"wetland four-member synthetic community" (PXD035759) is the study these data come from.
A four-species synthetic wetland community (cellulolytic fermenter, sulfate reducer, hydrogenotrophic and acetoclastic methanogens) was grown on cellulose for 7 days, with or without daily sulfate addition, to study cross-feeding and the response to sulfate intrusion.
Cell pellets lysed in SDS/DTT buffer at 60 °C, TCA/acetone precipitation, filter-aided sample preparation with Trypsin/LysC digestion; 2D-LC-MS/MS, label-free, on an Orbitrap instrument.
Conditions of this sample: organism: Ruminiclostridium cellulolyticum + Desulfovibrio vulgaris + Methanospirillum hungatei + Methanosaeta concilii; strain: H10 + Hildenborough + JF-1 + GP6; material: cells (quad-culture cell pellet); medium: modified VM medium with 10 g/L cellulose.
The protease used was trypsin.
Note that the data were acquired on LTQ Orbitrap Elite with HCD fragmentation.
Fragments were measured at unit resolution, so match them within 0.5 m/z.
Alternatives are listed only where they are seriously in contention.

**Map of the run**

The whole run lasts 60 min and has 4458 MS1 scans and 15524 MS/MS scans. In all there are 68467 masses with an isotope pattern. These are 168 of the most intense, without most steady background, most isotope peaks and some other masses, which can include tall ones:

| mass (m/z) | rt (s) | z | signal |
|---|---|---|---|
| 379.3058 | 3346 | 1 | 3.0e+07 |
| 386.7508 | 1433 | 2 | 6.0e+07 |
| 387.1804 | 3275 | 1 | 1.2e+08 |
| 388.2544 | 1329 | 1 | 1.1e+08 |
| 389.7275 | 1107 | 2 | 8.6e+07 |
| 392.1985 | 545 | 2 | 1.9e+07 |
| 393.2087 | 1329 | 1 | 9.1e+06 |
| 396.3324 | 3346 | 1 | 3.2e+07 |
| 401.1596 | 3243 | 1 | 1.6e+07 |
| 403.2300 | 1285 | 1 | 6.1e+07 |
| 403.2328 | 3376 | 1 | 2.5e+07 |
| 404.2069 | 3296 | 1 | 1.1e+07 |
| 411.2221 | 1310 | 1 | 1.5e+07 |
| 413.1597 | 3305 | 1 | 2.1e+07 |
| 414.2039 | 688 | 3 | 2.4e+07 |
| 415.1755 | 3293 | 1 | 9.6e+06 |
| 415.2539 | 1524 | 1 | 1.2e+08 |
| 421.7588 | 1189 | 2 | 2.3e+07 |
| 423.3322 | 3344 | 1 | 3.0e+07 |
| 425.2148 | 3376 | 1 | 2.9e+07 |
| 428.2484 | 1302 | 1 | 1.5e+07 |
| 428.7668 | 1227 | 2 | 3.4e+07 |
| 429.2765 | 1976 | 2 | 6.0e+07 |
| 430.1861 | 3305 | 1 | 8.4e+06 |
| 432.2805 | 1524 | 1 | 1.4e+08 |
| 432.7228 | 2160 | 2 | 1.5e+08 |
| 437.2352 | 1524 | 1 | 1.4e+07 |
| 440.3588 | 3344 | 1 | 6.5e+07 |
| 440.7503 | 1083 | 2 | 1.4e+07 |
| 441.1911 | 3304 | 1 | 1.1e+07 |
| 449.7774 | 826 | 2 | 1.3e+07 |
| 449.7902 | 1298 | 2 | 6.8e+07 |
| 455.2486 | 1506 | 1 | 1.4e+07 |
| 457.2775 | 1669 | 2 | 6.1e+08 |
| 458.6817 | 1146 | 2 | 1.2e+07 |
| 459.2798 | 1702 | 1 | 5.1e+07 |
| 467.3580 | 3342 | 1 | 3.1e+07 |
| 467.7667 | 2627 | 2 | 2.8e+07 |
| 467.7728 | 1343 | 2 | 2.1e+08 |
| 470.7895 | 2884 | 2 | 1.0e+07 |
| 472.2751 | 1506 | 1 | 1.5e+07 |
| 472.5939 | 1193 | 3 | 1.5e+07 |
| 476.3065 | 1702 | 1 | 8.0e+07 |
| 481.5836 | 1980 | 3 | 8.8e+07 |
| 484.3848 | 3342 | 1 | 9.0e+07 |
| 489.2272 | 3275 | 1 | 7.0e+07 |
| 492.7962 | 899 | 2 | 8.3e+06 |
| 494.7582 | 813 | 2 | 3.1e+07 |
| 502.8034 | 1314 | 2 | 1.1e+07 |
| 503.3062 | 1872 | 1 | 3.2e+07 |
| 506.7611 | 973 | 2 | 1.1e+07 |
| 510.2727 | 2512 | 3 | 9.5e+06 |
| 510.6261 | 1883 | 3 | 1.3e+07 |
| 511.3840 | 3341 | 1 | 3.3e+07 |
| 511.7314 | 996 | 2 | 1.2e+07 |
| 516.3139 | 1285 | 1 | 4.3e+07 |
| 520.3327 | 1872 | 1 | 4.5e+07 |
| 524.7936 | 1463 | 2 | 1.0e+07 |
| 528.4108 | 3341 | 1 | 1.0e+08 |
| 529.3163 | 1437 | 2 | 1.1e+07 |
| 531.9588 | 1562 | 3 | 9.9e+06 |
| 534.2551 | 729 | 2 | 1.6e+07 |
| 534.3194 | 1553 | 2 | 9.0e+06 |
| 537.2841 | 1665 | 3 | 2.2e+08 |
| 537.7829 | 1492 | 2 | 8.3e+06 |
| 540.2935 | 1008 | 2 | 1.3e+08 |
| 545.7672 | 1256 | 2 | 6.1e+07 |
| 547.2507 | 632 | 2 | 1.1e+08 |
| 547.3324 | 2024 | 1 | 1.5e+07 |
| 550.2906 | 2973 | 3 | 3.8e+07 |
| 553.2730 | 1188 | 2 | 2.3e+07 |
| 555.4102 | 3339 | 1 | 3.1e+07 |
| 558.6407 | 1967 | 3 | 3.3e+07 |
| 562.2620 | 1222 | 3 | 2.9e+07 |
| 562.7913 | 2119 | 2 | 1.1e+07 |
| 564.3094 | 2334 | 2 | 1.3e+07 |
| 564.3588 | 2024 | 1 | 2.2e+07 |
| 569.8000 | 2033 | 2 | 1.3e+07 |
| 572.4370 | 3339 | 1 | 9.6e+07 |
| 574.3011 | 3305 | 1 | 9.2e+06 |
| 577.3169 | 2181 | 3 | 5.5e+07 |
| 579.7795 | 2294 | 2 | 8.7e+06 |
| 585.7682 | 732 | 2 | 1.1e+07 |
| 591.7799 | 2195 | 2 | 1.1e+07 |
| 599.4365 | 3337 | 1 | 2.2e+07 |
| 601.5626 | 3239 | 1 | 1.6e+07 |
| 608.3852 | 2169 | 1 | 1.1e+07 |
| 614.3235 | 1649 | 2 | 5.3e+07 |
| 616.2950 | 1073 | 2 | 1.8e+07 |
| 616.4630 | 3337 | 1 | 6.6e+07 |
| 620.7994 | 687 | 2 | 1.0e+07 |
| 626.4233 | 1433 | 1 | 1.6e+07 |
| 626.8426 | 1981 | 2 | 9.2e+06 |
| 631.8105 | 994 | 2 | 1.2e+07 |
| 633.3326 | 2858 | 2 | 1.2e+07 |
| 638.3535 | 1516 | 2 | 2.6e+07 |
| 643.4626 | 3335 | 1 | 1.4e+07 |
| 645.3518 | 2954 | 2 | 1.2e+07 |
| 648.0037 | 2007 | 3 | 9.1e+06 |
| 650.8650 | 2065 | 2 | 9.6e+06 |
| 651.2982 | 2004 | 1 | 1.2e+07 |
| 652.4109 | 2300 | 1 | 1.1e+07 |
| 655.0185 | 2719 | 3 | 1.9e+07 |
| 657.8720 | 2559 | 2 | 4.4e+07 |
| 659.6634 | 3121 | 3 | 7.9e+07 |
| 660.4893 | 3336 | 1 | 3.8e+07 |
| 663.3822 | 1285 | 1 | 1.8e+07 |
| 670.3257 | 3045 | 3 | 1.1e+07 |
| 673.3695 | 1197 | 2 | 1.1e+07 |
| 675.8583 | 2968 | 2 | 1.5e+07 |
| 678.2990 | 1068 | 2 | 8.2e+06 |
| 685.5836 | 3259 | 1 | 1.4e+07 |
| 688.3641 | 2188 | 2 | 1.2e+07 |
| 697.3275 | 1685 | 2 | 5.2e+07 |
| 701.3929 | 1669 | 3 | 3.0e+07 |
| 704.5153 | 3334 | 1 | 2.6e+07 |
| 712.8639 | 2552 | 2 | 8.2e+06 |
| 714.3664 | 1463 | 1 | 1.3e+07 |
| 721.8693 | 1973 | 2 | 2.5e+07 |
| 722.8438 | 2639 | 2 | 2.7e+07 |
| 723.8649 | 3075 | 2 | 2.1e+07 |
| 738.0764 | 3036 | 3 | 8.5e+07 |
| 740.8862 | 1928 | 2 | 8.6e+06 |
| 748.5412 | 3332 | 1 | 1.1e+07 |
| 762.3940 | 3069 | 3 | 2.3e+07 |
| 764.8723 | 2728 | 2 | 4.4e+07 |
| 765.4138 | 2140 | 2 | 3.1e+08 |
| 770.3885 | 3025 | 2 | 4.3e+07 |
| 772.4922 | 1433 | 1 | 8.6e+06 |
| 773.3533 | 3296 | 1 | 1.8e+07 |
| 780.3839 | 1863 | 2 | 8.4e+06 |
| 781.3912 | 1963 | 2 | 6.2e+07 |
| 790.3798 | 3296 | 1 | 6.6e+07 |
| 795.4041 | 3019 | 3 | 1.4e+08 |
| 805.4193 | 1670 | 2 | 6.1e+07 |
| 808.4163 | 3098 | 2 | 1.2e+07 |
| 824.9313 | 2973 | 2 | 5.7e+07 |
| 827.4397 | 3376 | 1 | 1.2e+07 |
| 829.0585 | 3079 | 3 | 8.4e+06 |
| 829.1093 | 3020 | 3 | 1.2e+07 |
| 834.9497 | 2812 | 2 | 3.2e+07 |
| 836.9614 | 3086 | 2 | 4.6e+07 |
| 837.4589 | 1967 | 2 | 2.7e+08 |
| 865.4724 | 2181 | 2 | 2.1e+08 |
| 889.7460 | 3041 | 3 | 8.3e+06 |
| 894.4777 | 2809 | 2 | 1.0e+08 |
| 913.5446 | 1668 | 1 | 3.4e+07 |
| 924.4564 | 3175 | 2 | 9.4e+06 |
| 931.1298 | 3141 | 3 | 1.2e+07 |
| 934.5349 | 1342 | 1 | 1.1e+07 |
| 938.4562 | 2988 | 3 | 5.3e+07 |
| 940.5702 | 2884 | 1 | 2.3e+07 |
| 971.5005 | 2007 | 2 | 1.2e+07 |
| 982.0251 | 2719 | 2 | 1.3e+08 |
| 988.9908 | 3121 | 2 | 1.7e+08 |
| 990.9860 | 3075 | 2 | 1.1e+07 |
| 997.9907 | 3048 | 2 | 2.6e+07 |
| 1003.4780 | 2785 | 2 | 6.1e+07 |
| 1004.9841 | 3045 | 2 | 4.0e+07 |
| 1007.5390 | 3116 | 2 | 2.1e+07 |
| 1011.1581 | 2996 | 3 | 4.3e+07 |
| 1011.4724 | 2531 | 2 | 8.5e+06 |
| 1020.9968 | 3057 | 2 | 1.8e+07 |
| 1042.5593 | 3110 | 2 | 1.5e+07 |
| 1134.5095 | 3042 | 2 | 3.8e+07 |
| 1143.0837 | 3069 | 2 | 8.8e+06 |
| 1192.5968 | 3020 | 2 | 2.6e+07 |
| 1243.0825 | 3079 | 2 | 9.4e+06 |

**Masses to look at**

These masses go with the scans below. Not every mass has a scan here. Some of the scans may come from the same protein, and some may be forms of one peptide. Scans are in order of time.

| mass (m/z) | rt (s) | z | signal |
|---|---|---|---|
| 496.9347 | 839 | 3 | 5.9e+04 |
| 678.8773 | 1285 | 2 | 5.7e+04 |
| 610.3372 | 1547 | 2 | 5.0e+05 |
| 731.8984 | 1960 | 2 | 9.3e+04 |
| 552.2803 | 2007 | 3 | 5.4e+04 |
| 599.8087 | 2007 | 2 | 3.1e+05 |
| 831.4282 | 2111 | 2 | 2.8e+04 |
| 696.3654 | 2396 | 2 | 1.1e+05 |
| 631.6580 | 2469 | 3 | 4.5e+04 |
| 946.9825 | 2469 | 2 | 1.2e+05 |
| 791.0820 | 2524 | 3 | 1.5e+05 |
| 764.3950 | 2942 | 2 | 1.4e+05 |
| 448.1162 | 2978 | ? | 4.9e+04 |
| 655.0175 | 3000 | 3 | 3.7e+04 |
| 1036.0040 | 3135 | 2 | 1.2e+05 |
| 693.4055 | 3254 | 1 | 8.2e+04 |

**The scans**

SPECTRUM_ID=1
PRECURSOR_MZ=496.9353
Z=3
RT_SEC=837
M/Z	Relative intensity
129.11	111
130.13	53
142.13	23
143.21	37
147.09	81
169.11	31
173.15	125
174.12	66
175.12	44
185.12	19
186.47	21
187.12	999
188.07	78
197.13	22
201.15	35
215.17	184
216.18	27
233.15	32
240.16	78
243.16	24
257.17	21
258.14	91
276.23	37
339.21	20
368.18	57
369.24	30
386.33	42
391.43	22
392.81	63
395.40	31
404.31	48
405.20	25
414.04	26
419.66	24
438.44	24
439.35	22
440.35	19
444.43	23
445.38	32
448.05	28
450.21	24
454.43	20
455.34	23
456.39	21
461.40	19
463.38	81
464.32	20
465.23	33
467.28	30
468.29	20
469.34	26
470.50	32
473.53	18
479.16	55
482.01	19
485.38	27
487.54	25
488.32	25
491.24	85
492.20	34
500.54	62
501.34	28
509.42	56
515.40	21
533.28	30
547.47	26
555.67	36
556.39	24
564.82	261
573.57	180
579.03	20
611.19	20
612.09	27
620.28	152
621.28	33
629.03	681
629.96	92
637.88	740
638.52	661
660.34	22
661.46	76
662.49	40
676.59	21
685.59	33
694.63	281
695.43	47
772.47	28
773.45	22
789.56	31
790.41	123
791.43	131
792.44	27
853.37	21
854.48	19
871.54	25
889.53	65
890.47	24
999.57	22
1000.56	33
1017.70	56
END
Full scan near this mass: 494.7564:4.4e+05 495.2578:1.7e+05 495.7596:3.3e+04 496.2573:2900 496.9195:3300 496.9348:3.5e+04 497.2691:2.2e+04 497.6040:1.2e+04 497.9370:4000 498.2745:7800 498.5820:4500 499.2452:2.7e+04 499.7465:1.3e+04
Putative IDs: {"TLEQQVEKEKEK": "99%"}
Peak annotations: 147.09 y1, 276.23 y2, 404.31 y3, 533.28 y4, 661.46 y5, 790.41 y6, 889.53 y7, 573.57 y9²⁺, 637.88 y10²⁺, 694.63 y11²⁺, 463.38 y11³⁺, 215.17 b2, 129.11 y1-H2O, 258.14 y2-H2O, 629.03 y10-H2O²⁺, 197.13 b2-H2O, 187.12 a2, 491.24 precursor-H2O³⁺, 662.49 y5+i, 890.47 y7+i

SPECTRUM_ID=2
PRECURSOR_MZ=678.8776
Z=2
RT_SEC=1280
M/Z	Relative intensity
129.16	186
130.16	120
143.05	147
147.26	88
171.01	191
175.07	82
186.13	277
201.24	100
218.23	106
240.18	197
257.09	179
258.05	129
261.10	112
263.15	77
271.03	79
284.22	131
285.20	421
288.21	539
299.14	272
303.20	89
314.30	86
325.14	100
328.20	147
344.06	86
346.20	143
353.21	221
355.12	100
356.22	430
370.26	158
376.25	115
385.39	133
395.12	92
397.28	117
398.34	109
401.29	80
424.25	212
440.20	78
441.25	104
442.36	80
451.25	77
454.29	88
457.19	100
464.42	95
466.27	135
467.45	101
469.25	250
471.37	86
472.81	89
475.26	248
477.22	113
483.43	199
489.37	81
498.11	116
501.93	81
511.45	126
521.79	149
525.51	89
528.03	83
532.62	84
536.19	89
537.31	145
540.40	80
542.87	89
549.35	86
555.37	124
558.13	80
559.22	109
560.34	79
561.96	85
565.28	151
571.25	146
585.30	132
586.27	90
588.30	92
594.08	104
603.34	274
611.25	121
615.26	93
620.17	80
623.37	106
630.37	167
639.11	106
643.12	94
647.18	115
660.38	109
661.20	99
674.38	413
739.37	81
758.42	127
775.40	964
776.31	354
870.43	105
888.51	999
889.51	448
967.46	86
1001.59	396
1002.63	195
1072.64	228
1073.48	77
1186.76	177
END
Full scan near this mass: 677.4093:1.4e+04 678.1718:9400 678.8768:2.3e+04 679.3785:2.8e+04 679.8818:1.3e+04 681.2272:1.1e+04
Putative IDs: {"VANALITAQEQAK": "99%"}
Peak annotations: 147.26 y1, 218.23 y2, 346.20 y3, 475.26 y4, 603.34 y5, 674.38 y6, 775.40 y7, 888.51 y8, 1001.59 y9, 1072.64 y10, 1186.76 y11, 594.08 y11²⁺, 171.01 b2, 285.20 b3, 356.22 b4, 469.25 b5, 129.16 y1-H2O, 758.42 y7-NH3, 451.25 b5-H2O, 143.05 a2, 257.09 a3, 328.20 a4 or y3-H2O, 776.31 y7+i, 889.51 y8+i, 1002.63 y9+i, 1073.48 y10+i

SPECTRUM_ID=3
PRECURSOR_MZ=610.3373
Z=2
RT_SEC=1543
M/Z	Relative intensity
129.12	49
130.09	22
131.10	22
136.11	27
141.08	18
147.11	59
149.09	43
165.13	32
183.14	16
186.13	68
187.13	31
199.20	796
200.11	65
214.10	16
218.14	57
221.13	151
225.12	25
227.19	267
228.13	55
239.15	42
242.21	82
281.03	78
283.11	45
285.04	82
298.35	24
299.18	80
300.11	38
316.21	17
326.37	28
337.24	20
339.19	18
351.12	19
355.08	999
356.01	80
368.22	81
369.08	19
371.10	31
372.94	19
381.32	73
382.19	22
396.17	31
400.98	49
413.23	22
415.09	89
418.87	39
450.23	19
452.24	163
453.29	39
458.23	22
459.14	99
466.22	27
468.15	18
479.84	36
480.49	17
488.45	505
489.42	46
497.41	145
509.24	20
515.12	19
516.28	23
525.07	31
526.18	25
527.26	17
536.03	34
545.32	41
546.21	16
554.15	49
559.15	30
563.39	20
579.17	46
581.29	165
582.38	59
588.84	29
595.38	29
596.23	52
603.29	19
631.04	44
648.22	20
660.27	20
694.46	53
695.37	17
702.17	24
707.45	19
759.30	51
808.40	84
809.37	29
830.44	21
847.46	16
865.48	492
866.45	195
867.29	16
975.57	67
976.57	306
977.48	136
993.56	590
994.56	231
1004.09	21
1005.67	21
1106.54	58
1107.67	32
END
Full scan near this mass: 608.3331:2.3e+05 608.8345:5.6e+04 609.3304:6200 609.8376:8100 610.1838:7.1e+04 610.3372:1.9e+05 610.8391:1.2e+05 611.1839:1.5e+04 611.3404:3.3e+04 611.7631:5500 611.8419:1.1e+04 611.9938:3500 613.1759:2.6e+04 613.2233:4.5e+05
Putative IDs: {"IIQGNIEAYAK": "99%"}
Peak annotations: 147.11 y1, 218.14 y2, 381.32 y3, 452.24 y4, 581.29 y5, 694.46 y6, 808.40 y7, 865.48 y8, 993.56 y9, 497.41 y9²⁺, 1106.54 y10, 227.19 b2, 355.08 b3, 129.12 y1-H2O, 975.57 y9-H2O, 488.45 y9-H2O²⁺, 337.24 b3-H2O, 509.24 b5-NH3, 199.20 a2, 136.11 Y immonium, 356.01 b3+i, 382.19 y3+i, 453.29 y4+i, 582.38 y5+i, 695.37 y6+i, 809.37 y7+i, 866.45 y8+i, 994.56 y9+i, 1107.67 y10+i

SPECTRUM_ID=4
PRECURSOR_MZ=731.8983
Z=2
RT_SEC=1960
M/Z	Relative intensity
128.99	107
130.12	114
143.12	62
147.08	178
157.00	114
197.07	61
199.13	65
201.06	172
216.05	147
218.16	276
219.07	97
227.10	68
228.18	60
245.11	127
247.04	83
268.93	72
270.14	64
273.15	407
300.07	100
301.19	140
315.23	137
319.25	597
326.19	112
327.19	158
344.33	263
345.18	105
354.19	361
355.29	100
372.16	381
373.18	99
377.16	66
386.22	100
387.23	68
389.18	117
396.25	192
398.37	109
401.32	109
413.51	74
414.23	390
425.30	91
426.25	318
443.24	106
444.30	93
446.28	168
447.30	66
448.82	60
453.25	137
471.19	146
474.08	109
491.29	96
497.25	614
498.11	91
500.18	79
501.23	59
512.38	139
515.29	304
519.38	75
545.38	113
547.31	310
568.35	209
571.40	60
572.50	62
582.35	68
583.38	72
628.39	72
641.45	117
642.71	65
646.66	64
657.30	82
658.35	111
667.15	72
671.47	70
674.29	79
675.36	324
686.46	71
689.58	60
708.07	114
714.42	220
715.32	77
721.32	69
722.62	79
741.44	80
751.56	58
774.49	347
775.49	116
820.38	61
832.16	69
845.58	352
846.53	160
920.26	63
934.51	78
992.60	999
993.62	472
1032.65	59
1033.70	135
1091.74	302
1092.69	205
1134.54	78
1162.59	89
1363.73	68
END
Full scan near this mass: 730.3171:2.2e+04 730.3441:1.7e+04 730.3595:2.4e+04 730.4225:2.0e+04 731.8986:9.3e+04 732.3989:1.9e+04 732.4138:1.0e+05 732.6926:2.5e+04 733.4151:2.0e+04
Putative IDs: {"VGSGAVFAVQTGEIK": "99%"}
Peak annotations: 147.08 y1, 389.18 y3, 446.28 y4, 547.31 y5, 675.36 y6, 774.49 y7, 845.58 y8, 992.60 y9, 497.25 y9²⁺, 1091.74 y10, 1162.59 y11, 1363.73 y14, 157.00 b2, 301.19 b4, 372.16 b5, 471.19 b6, 130.12 y1-NH3, 657.30 y6-H2O, 658.35 y6-NH3, 227.10 b3-NH3, 354.19 b5-H2O, 453.25 b6-H2O, 671.47 b8-H2O, 216.05 a3, 273.15 a4, 443.24 a6, 355.29 b5-H2O+i, 373.18 b5+i, 447.30 y4+i, 775.49 y7+i, 846.53 y8+i, 993.62 y9+i, 1092.69 y10+i

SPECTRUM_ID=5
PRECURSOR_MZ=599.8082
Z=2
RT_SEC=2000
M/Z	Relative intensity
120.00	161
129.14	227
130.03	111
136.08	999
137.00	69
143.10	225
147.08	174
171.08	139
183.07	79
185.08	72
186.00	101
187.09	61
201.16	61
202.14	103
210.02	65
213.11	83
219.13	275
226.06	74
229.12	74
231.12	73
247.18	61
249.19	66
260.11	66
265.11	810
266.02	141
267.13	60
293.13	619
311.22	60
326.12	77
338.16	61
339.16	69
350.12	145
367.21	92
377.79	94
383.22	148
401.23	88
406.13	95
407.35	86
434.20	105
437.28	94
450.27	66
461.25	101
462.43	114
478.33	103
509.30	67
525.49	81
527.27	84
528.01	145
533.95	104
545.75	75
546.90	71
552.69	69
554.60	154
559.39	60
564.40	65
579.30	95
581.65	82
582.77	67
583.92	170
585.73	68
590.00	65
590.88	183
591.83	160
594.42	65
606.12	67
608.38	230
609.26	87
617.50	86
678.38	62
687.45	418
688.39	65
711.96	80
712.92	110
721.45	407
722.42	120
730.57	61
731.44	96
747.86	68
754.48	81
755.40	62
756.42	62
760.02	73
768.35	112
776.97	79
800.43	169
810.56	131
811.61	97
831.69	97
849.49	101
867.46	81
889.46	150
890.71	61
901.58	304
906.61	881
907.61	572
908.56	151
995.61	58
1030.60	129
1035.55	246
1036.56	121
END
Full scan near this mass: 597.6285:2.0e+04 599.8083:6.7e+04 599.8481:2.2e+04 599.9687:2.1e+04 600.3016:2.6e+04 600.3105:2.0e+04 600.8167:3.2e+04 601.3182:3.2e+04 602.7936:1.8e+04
Putative IDs: {"YEGQLSNFIK": "99%"}
Peak annotations: 147.08 y1, 260.11 y2, 608.38 y5, 721.45 y6, 849.49 y7, 906.61 y8, 1035.55 y9, 293.13 b2, 350.12 b3, 478.33 b4, 678.38 b6, 129.14 y1-H2O, 889.46 y8-NH3, 461.25 b4-NH3, 265.11 a2, 450.27 a4, 590.88 precursor-H2O²⁺, 120.00 F immonium, 609.26 y5+i, 722.42 y6+i, 907.61 y8+i, 1036.56 y9+i

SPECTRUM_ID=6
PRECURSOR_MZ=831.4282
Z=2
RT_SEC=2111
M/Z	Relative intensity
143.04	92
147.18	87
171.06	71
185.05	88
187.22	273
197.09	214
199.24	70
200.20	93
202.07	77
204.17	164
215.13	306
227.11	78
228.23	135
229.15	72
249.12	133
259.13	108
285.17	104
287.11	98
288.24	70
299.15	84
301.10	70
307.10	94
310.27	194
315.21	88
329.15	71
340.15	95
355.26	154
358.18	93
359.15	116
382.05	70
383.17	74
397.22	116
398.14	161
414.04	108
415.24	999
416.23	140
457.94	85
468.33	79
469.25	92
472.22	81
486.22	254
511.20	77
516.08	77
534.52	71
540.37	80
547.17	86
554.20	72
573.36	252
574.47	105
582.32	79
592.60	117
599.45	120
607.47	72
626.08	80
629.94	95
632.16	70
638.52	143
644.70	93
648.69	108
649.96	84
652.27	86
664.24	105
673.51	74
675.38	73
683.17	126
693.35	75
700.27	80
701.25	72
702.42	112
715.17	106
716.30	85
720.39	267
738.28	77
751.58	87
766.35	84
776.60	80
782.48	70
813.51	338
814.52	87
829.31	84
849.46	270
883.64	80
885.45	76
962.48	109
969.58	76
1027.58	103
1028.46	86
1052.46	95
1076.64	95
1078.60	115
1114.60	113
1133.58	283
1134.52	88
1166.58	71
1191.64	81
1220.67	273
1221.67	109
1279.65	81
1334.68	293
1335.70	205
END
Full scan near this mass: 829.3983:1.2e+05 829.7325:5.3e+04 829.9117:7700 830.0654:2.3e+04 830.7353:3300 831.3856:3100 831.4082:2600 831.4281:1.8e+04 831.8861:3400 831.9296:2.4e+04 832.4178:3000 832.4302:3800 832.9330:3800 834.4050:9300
Putative IDs: {"ITINSGNIEFSAPNGK": "99%"}
Peak annotations: 147.18 y1, 204.17 y2, 415.24 y4, 486.22 y5, 573.36 y6, 720.39 y7, 849.46 y8, 962.48 y9, 1076.64 y10, 1133.58 y11, 1220.67 y12, 1334.68 y13, 215.13 b2, 700.27 b7, 813.51 b8, 301.10 y3-NH3, 397.22 y4-H2O, 468.33 y5-H2O, 469.25 y5-NH3, 702.42 y7-H2O, 197.09 b2-H2O, 310.27 b3-H2O, 511.20 b5-H2O, 187.22 a2, 416.23 y4+i, 574.47 y6+i, 814.52 b8+i, 1134.52 y11+i, 1221.67 y12+i, 1335.70 y13+i

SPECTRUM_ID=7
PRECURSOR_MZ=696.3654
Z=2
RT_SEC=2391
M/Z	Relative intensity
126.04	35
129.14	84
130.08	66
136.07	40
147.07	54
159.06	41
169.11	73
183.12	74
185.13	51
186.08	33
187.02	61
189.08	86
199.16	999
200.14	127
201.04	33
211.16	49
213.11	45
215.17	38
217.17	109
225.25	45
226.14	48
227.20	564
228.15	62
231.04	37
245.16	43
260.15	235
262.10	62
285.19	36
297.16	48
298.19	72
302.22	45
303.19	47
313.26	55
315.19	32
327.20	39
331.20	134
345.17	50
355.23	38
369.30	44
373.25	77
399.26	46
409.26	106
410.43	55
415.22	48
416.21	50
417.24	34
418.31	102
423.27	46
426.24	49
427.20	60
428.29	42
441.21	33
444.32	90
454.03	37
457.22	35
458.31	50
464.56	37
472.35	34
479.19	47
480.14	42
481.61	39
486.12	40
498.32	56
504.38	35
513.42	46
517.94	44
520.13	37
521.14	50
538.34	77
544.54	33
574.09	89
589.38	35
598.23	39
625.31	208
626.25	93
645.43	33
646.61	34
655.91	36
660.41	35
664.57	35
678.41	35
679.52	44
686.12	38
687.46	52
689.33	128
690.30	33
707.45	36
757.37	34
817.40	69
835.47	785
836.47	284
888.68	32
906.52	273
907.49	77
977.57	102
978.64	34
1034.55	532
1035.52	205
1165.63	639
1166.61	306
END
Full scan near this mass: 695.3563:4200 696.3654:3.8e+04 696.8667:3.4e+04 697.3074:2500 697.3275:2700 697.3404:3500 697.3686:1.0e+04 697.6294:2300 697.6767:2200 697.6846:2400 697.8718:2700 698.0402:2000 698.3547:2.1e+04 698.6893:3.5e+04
Putative IDs: {"IIMGAAPISEFDK": "99%"}
Peak annotations: 147.07 y1, 262.10 y2, 409.26 y3, 538.34 y4, 625.31 y5, 835.47 y7, 418.31 y7²⁺, 906.52 y8, 977.57 y9, 1034.55 y10, 1165.63 y11, 227.20 b2, 415.22 b4, 129.14 y1-H2O, 245.16 y2-NH3, 199.16 a2, 458.31 a5, 626.25 y5+i, 907.49 y8+i, 978.64 y9+i, 1035.52 y10+i, 1166.61 y11+i

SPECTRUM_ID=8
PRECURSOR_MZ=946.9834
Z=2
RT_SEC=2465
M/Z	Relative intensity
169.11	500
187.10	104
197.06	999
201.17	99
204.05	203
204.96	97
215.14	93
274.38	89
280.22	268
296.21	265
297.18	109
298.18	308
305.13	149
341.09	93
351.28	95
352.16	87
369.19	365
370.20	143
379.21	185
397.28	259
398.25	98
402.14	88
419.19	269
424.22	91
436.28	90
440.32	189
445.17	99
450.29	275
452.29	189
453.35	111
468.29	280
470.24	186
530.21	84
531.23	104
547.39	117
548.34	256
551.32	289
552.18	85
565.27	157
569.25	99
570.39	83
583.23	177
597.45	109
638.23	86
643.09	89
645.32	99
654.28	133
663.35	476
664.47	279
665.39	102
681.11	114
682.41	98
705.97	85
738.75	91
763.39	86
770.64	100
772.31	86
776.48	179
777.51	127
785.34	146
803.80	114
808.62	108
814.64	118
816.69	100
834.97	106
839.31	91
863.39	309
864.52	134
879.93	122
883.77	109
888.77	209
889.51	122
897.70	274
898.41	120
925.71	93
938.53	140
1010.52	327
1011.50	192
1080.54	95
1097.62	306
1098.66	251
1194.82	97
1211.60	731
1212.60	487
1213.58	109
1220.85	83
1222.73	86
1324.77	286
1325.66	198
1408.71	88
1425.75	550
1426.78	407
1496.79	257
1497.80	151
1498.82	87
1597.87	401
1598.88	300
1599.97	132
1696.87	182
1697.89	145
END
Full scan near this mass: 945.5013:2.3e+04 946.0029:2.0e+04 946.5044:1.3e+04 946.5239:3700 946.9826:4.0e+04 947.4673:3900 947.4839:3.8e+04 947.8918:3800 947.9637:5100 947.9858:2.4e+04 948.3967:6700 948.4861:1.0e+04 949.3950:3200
Putative IDs: {"VPVTATLNSFSIDENTGK": "99%"}
Peak annotations: 204.05 y2, 305.13 y3, 419.19 y4, 548.34 y5, 663.35 y6, 776.48 y7, 863.39 y8, 1010.52 y9, 1097.62 y10, 1211.60 y11, 1324.77 y12, 1425.75 y13, 1496.79 y14, 1597.87 y15, 1696.87 y16, 897.70 y17²⁺, 197.06 b2, 296.21 b3, 397.28 b4, 468.29 b5, 569.25 b6, 682.41 b7, 187.10 y2-NH3, 645.32 y6-H2O, 1080.54 y10-NH3, 1408.71 y13-NH3, 379.21 b4-H2O, 450.29 b5-H2O, 551.32 b6-H2O, 169.11 a2, 440.32 a5, 398.25 b4+i, 552.18 b6-H2O+i, 864.52 y8+i, 1011.50 y9+i, 1098.66 y10+i, 1212.60 y11+i, 1325.66 y12+i, 1426.78 y13+i, 1497.80 y14+i, 1598.88 y15+i, 1697.89 y16+i

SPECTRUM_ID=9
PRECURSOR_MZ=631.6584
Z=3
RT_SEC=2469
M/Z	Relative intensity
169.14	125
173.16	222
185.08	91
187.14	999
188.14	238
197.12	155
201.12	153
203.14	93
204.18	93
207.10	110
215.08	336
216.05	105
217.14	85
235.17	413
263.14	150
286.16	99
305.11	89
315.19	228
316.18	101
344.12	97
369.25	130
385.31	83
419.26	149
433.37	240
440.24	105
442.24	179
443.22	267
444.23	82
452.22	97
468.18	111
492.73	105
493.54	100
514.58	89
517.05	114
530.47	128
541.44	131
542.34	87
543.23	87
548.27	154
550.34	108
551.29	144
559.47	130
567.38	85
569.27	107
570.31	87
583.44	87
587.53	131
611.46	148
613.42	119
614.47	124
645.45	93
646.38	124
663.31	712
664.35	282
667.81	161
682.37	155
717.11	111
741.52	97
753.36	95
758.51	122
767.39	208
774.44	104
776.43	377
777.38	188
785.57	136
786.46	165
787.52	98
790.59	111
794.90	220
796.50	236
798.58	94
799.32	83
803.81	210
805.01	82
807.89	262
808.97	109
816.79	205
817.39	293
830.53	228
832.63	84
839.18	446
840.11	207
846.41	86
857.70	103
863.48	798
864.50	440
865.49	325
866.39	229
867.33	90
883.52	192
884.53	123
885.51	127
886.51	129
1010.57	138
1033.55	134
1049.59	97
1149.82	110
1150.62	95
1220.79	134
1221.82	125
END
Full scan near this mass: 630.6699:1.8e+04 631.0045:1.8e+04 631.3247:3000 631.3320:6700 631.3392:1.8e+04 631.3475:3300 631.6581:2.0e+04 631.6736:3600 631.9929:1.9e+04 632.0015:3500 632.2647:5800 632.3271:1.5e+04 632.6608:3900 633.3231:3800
Same neutral mass as scan 8, in a different charge state and at about the same time. Recurring here: that scan's y2, y3, y4, y5, y6, y7, y8 and y9.
Putative IDs: {"VPVTATLNSFSIDENTGK": "99%"}
Peak annotations: 204.18 y2, 305.11 y3, 419.26 y4, 548.27 y5, 663.31 y6, 776.43 y7, 863.48 y8, 1010.57 y9, 197.12 b2, 468.18 b5, 569.27 b6, 682.37 b7, 796.50 b8, 883.52 b9, 442.24 b9²⁺, 559.47 b11²⁺, 794.90 b15²⁺, 187.14 y2-NH3, 169.14 a2, 664.35 y6+i, 777.38 y7+i, 864.50 y8+i, 884.53 b9+i

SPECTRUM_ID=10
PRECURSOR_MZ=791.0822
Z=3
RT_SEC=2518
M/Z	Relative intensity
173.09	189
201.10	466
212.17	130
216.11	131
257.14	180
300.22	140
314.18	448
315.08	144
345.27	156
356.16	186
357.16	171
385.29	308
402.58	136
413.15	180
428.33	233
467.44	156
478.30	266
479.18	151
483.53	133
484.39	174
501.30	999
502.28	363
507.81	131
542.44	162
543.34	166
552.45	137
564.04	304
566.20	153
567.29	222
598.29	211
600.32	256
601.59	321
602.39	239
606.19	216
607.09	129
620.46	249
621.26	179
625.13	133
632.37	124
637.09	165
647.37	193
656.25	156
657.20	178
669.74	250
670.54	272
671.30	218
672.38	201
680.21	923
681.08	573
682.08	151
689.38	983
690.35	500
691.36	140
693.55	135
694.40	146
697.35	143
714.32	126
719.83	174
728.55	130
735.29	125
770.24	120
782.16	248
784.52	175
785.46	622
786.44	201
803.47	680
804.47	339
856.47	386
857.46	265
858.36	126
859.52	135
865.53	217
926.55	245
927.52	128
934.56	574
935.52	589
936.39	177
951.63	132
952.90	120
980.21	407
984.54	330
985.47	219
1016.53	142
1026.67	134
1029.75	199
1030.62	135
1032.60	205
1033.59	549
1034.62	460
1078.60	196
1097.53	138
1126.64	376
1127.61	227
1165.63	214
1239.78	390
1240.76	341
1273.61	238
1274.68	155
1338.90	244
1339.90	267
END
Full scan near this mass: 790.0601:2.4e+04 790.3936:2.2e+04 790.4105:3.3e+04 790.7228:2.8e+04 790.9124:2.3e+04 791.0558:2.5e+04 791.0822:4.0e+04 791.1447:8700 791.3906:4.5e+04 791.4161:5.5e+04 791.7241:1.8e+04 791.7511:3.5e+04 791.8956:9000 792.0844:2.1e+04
Putative IDs: {"AELVGGGLKEGDLVVMNPNPAYK": "99%"}
Peak annotations: 478.30 y4, 689.38 y6, 345.27 y6²⁺, 803.47 y7, 934.56 y8, 1033.59 y9, 951.63 y18²⁺, 980.21 y19²⁺, 1029.75 y20²⁺, 201.10 b2, 314.18 b3, 1126.64 b12, 564.04 b12²⁺, 1239.78 b13, 620.46 b13²⁺, 1016.53 y9-NH3, 173.09 a2, 926.55 a10, 690.35 y6+i, 804.47 y7+i, 1034.62 y9+i, 1127.61 b12+i, 1240.76 b13+i

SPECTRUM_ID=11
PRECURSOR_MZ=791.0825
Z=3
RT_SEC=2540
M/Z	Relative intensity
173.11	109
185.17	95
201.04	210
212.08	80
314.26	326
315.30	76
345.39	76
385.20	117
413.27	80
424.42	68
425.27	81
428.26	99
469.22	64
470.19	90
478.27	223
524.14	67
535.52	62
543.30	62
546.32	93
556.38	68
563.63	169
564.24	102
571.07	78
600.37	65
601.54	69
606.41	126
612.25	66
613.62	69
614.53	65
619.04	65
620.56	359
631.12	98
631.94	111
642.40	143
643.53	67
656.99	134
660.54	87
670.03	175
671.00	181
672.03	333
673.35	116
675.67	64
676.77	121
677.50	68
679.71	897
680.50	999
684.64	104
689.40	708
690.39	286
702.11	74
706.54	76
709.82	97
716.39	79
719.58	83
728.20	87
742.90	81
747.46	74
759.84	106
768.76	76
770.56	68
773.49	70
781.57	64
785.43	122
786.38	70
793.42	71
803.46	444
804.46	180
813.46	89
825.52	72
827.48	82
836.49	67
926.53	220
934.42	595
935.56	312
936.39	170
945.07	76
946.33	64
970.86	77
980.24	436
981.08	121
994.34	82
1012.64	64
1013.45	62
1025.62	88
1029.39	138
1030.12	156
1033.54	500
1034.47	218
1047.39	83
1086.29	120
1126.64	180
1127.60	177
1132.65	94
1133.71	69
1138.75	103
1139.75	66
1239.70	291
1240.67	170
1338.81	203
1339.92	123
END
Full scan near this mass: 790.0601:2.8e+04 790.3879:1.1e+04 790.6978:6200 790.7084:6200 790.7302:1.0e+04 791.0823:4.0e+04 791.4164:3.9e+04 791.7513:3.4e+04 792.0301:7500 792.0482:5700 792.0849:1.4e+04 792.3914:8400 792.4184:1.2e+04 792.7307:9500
The same precursor as scan 10 and at about the same time. Shared peaks include scan 10's b13²⁺, y4, y6, y6²⁺, y7, y8, y9 and y19²⁺.
Putative IDs: {"AELVGGGLKEGDLVVMNPNPAYK": "99%"}
Peak annotations: 478.27 y4, 689.40 y6, 345.39 y6²⁺, 803.46 y7, 934.42 y8, 1033.54 y9, 1132.65 y10, 980.24 y19²⁺, 1086.29 y21²⁺, 201.04 b2, 314.26 b3, 413.27 b4, 470.19 b5, 825.52 b9, 1126.64 b12, 1239.70 b13, 620.56 b13²⁺, 1338.81 b14, 670.03 b14²⁺, 719.58 b15²⁺, 672.03 y12-H2O²⁺, 173.11 a2, 556.38 a7, 926.53 a10, 690.39 y6+i, 804.46 y7+i, 935.56 y8+i, 1034.47 y9+i, 1133.71 y10+i, 1240.67 b13+i, 1339.92 b14+i

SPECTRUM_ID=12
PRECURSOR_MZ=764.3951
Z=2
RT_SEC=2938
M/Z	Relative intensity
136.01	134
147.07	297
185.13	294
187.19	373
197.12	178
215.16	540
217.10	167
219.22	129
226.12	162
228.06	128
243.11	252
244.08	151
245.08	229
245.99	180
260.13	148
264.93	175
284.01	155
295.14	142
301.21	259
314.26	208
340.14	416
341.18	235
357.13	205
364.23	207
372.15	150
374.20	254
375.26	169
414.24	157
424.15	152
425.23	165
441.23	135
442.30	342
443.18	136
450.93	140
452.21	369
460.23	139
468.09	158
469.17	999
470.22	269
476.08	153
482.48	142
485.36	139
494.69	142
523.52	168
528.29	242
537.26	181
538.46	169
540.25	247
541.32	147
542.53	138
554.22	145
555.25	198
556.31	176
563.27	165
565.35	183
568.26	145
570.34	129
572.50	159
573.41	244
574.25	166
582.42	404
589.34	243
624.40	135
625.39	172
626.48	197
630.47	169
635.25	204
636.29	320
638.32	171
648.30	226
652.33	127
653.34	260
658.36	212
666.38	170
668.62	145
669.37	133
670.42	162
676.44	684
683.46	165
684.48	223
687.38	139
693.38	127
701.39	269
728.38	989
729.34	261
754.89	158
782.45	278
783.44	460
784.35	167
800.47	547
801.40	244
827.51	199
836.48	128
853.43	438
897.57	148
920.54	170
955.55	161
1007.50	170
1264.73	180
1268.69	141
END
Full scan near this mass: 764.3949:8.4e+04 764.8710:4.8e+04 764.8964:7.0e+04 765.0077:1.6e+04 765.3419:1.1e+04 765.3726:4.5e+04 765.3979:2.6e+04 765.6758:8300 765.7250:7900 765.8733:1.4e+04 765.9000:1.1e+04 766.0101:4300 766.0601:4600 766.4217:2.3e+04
Putative IDs: none found

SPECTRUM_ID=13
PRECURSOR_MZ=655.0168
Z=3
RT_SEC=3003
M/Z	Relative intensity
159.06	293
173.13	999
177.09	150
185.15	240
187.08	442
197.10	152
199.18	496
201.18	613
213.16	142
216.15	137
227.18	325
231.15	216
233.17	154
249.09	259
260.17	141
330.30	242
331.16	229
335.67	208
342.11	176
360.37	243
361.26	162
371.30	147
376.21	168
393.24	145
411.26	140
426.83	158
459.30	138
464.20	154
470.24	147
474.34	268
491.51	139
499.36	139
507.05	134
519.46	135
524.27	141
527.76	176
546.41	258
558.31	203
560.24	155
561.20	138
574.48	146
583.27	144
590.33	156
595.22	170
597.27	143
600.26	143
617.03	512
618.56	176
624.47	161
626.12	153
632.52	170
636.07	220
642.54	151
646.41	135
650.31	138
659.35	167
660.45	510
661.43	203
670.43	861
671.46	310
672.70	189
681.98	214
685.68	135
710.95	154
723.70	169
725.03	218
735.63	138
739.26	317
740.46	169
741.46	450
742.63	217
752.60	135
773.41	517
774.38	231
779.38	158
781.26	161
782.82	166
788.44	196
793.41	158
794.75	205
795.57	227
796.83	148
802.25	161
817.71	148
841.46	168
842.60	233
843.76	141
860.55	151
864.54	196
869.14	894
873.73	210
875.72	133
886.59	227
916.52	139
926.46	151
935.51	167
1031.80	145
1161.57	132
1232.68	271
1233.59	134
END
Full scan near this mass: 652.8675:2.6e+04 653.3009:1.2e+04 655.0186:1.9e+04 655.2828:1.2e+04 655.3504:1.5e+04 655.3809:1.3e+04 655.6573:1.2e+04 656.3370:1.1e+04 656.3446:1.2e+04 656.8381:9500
Putative IDs: unassigned

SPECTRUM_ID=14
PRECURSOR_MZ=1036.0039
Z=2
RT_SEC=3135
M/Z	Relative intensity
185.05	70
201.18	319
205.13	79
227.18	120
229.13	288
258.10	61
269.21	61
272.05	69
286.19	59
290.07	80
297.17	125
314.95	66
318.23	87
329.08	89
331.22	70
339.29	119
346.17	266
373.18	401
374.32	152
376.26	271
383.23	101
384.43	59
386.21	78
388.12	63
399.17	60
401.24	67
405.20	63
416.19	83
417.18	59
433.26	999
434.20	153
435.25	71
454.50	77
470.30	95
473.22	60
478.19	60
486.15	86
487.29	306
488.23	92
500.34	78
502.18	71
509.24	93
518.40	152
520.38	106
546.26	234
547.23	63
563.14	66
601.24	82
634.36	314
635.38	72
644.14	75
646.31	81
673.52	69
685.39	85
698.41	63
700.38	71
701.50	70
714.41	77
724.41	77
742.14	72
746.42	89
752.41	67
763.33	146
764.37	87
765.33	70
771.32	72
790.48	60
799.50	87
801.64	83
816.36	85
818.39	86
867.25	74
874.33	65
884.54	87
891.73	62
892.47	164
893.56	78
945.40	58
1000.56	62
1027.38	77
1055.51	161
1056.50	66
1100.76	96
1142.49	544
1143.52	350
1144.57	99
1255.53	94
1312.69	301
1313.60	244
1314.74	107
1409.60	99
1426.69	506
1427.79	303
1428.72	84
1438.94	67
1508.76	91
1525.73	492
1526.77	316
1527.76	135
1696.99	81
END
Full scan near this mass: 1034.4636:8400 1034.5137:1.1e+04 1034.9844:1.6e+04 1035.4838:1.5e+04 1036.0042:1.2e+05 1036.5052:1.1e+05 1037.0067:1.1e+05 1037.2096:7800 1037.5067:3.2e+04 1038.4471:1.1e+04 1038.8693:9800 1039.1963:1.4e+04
Putative IDs: {"DLFGIVNGISYEEFNPEK": "99%"}
Peak annotations: 373.18 y3, 487.29 y4, 634.36 y5, 763.33 y6, 892.47 y7, 1055.51 y8, 1142.49 y9, 1255.53 y10, 1312.69 y11, 1426.69 y12, 1525.73 y13, 229.13 b2, 376.26 b3, 433.26 b4, 546.26 b5, 816.36 b8, 258.10 y2-H2O, 470.30 y4-NH3, 746.42 y6-NH3, 1508.76 y13-NH3, 416.19 b4-NH3, 799.50 b8-NH3, 201.18 a2, 405.20 a4, 518.40 a5, 434.20 b4+i, 488.23 y4+i, 547.23 b5+i, 635.38 y5+i, 764.37 y6+i, 893.56 y7+i, 1056.50 y8+i, 1143.52 y9+i, 1313.60 y11+i, 1427.79 y12+i, 1526.77 y13+i

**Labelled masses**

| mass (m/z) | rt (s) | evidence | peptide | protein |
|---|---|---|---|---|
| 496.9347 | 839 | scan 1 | TLEQQVEKEKEK | DivIVA family protein (B8I4P8) |
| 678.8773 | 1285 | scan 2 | VANALITAQEQAK | DivIVA family protein (B8I4P8) |
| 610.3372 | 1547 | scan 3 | IIQGNIEAYAK | Extracellular solute-binding protein family 1 (B8I0N3) |
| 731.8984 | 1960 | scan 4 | VGSGAVFAVQTGEIK | Efflux transporter, RND family, MFP subunit (B8I6F8) |
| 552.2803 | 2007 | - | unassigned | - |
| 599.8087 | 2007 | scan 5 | YEGQLSNFIK | DivIVA family protein (B8I4P8) |
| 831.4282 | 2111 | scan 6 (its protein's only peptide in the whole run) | ITINSGNIEFSAPNGK | Rhs element Vgr protein (B8I235) (rests on one peptide) |
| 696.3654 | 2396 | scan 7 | IIMGAAPISEFDK | Extracellular solute-binding protein family 1 (B8I0N3) |
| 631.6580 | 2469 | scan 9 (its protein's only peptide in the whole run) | VPVTATLNSFSIDENTGK | Basal-body rod modification protein FlgD (B8I3P7) (rests on one peptide) |
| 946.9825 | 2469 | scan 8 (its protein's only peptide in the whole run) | VPVTATLNSFSIDENTGK | Basal-body rod modification protein FlgD (B8I3P7) (rests on one peptide) |
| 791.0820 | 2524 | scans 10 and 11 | AELVGGGLKEGDLVVMNPNPAYK | Efflux transporter, RND family, MFP subunit (B8I6F8) |
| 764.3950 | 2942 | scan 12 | unassigned | - |
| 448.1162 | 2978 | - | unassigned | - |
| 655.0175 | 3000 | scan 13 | unassigned | - |
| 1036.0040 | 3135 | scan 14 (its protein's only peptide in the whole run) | DLFGIVNGISYEEFNPEK | glgA (rests on one peptide) |
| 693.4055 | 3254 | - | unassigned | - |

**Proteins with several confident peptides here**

- Scans 1, 2 and 5: 3 peptides of DivIVA family protein (Ccel_2210, B8I4P8). These scans cover residues 72-84, 100-111 and 133-142 of its 146 residues.
- Scans 3 and 7: 2 peptides of Extracellular solute-binding protein family 1 (Ccel_1252, B8I0N3). These scans cover residues 461-471 and 532-544 of its 571 residues.
- Scans 4, 10 and 11: 2 peptides of Efflux transporter, RND family, MFP subunit (Ccel_0468, B8I6F8). These scans cover residues 30-44 and 414-436 of its 445 residues.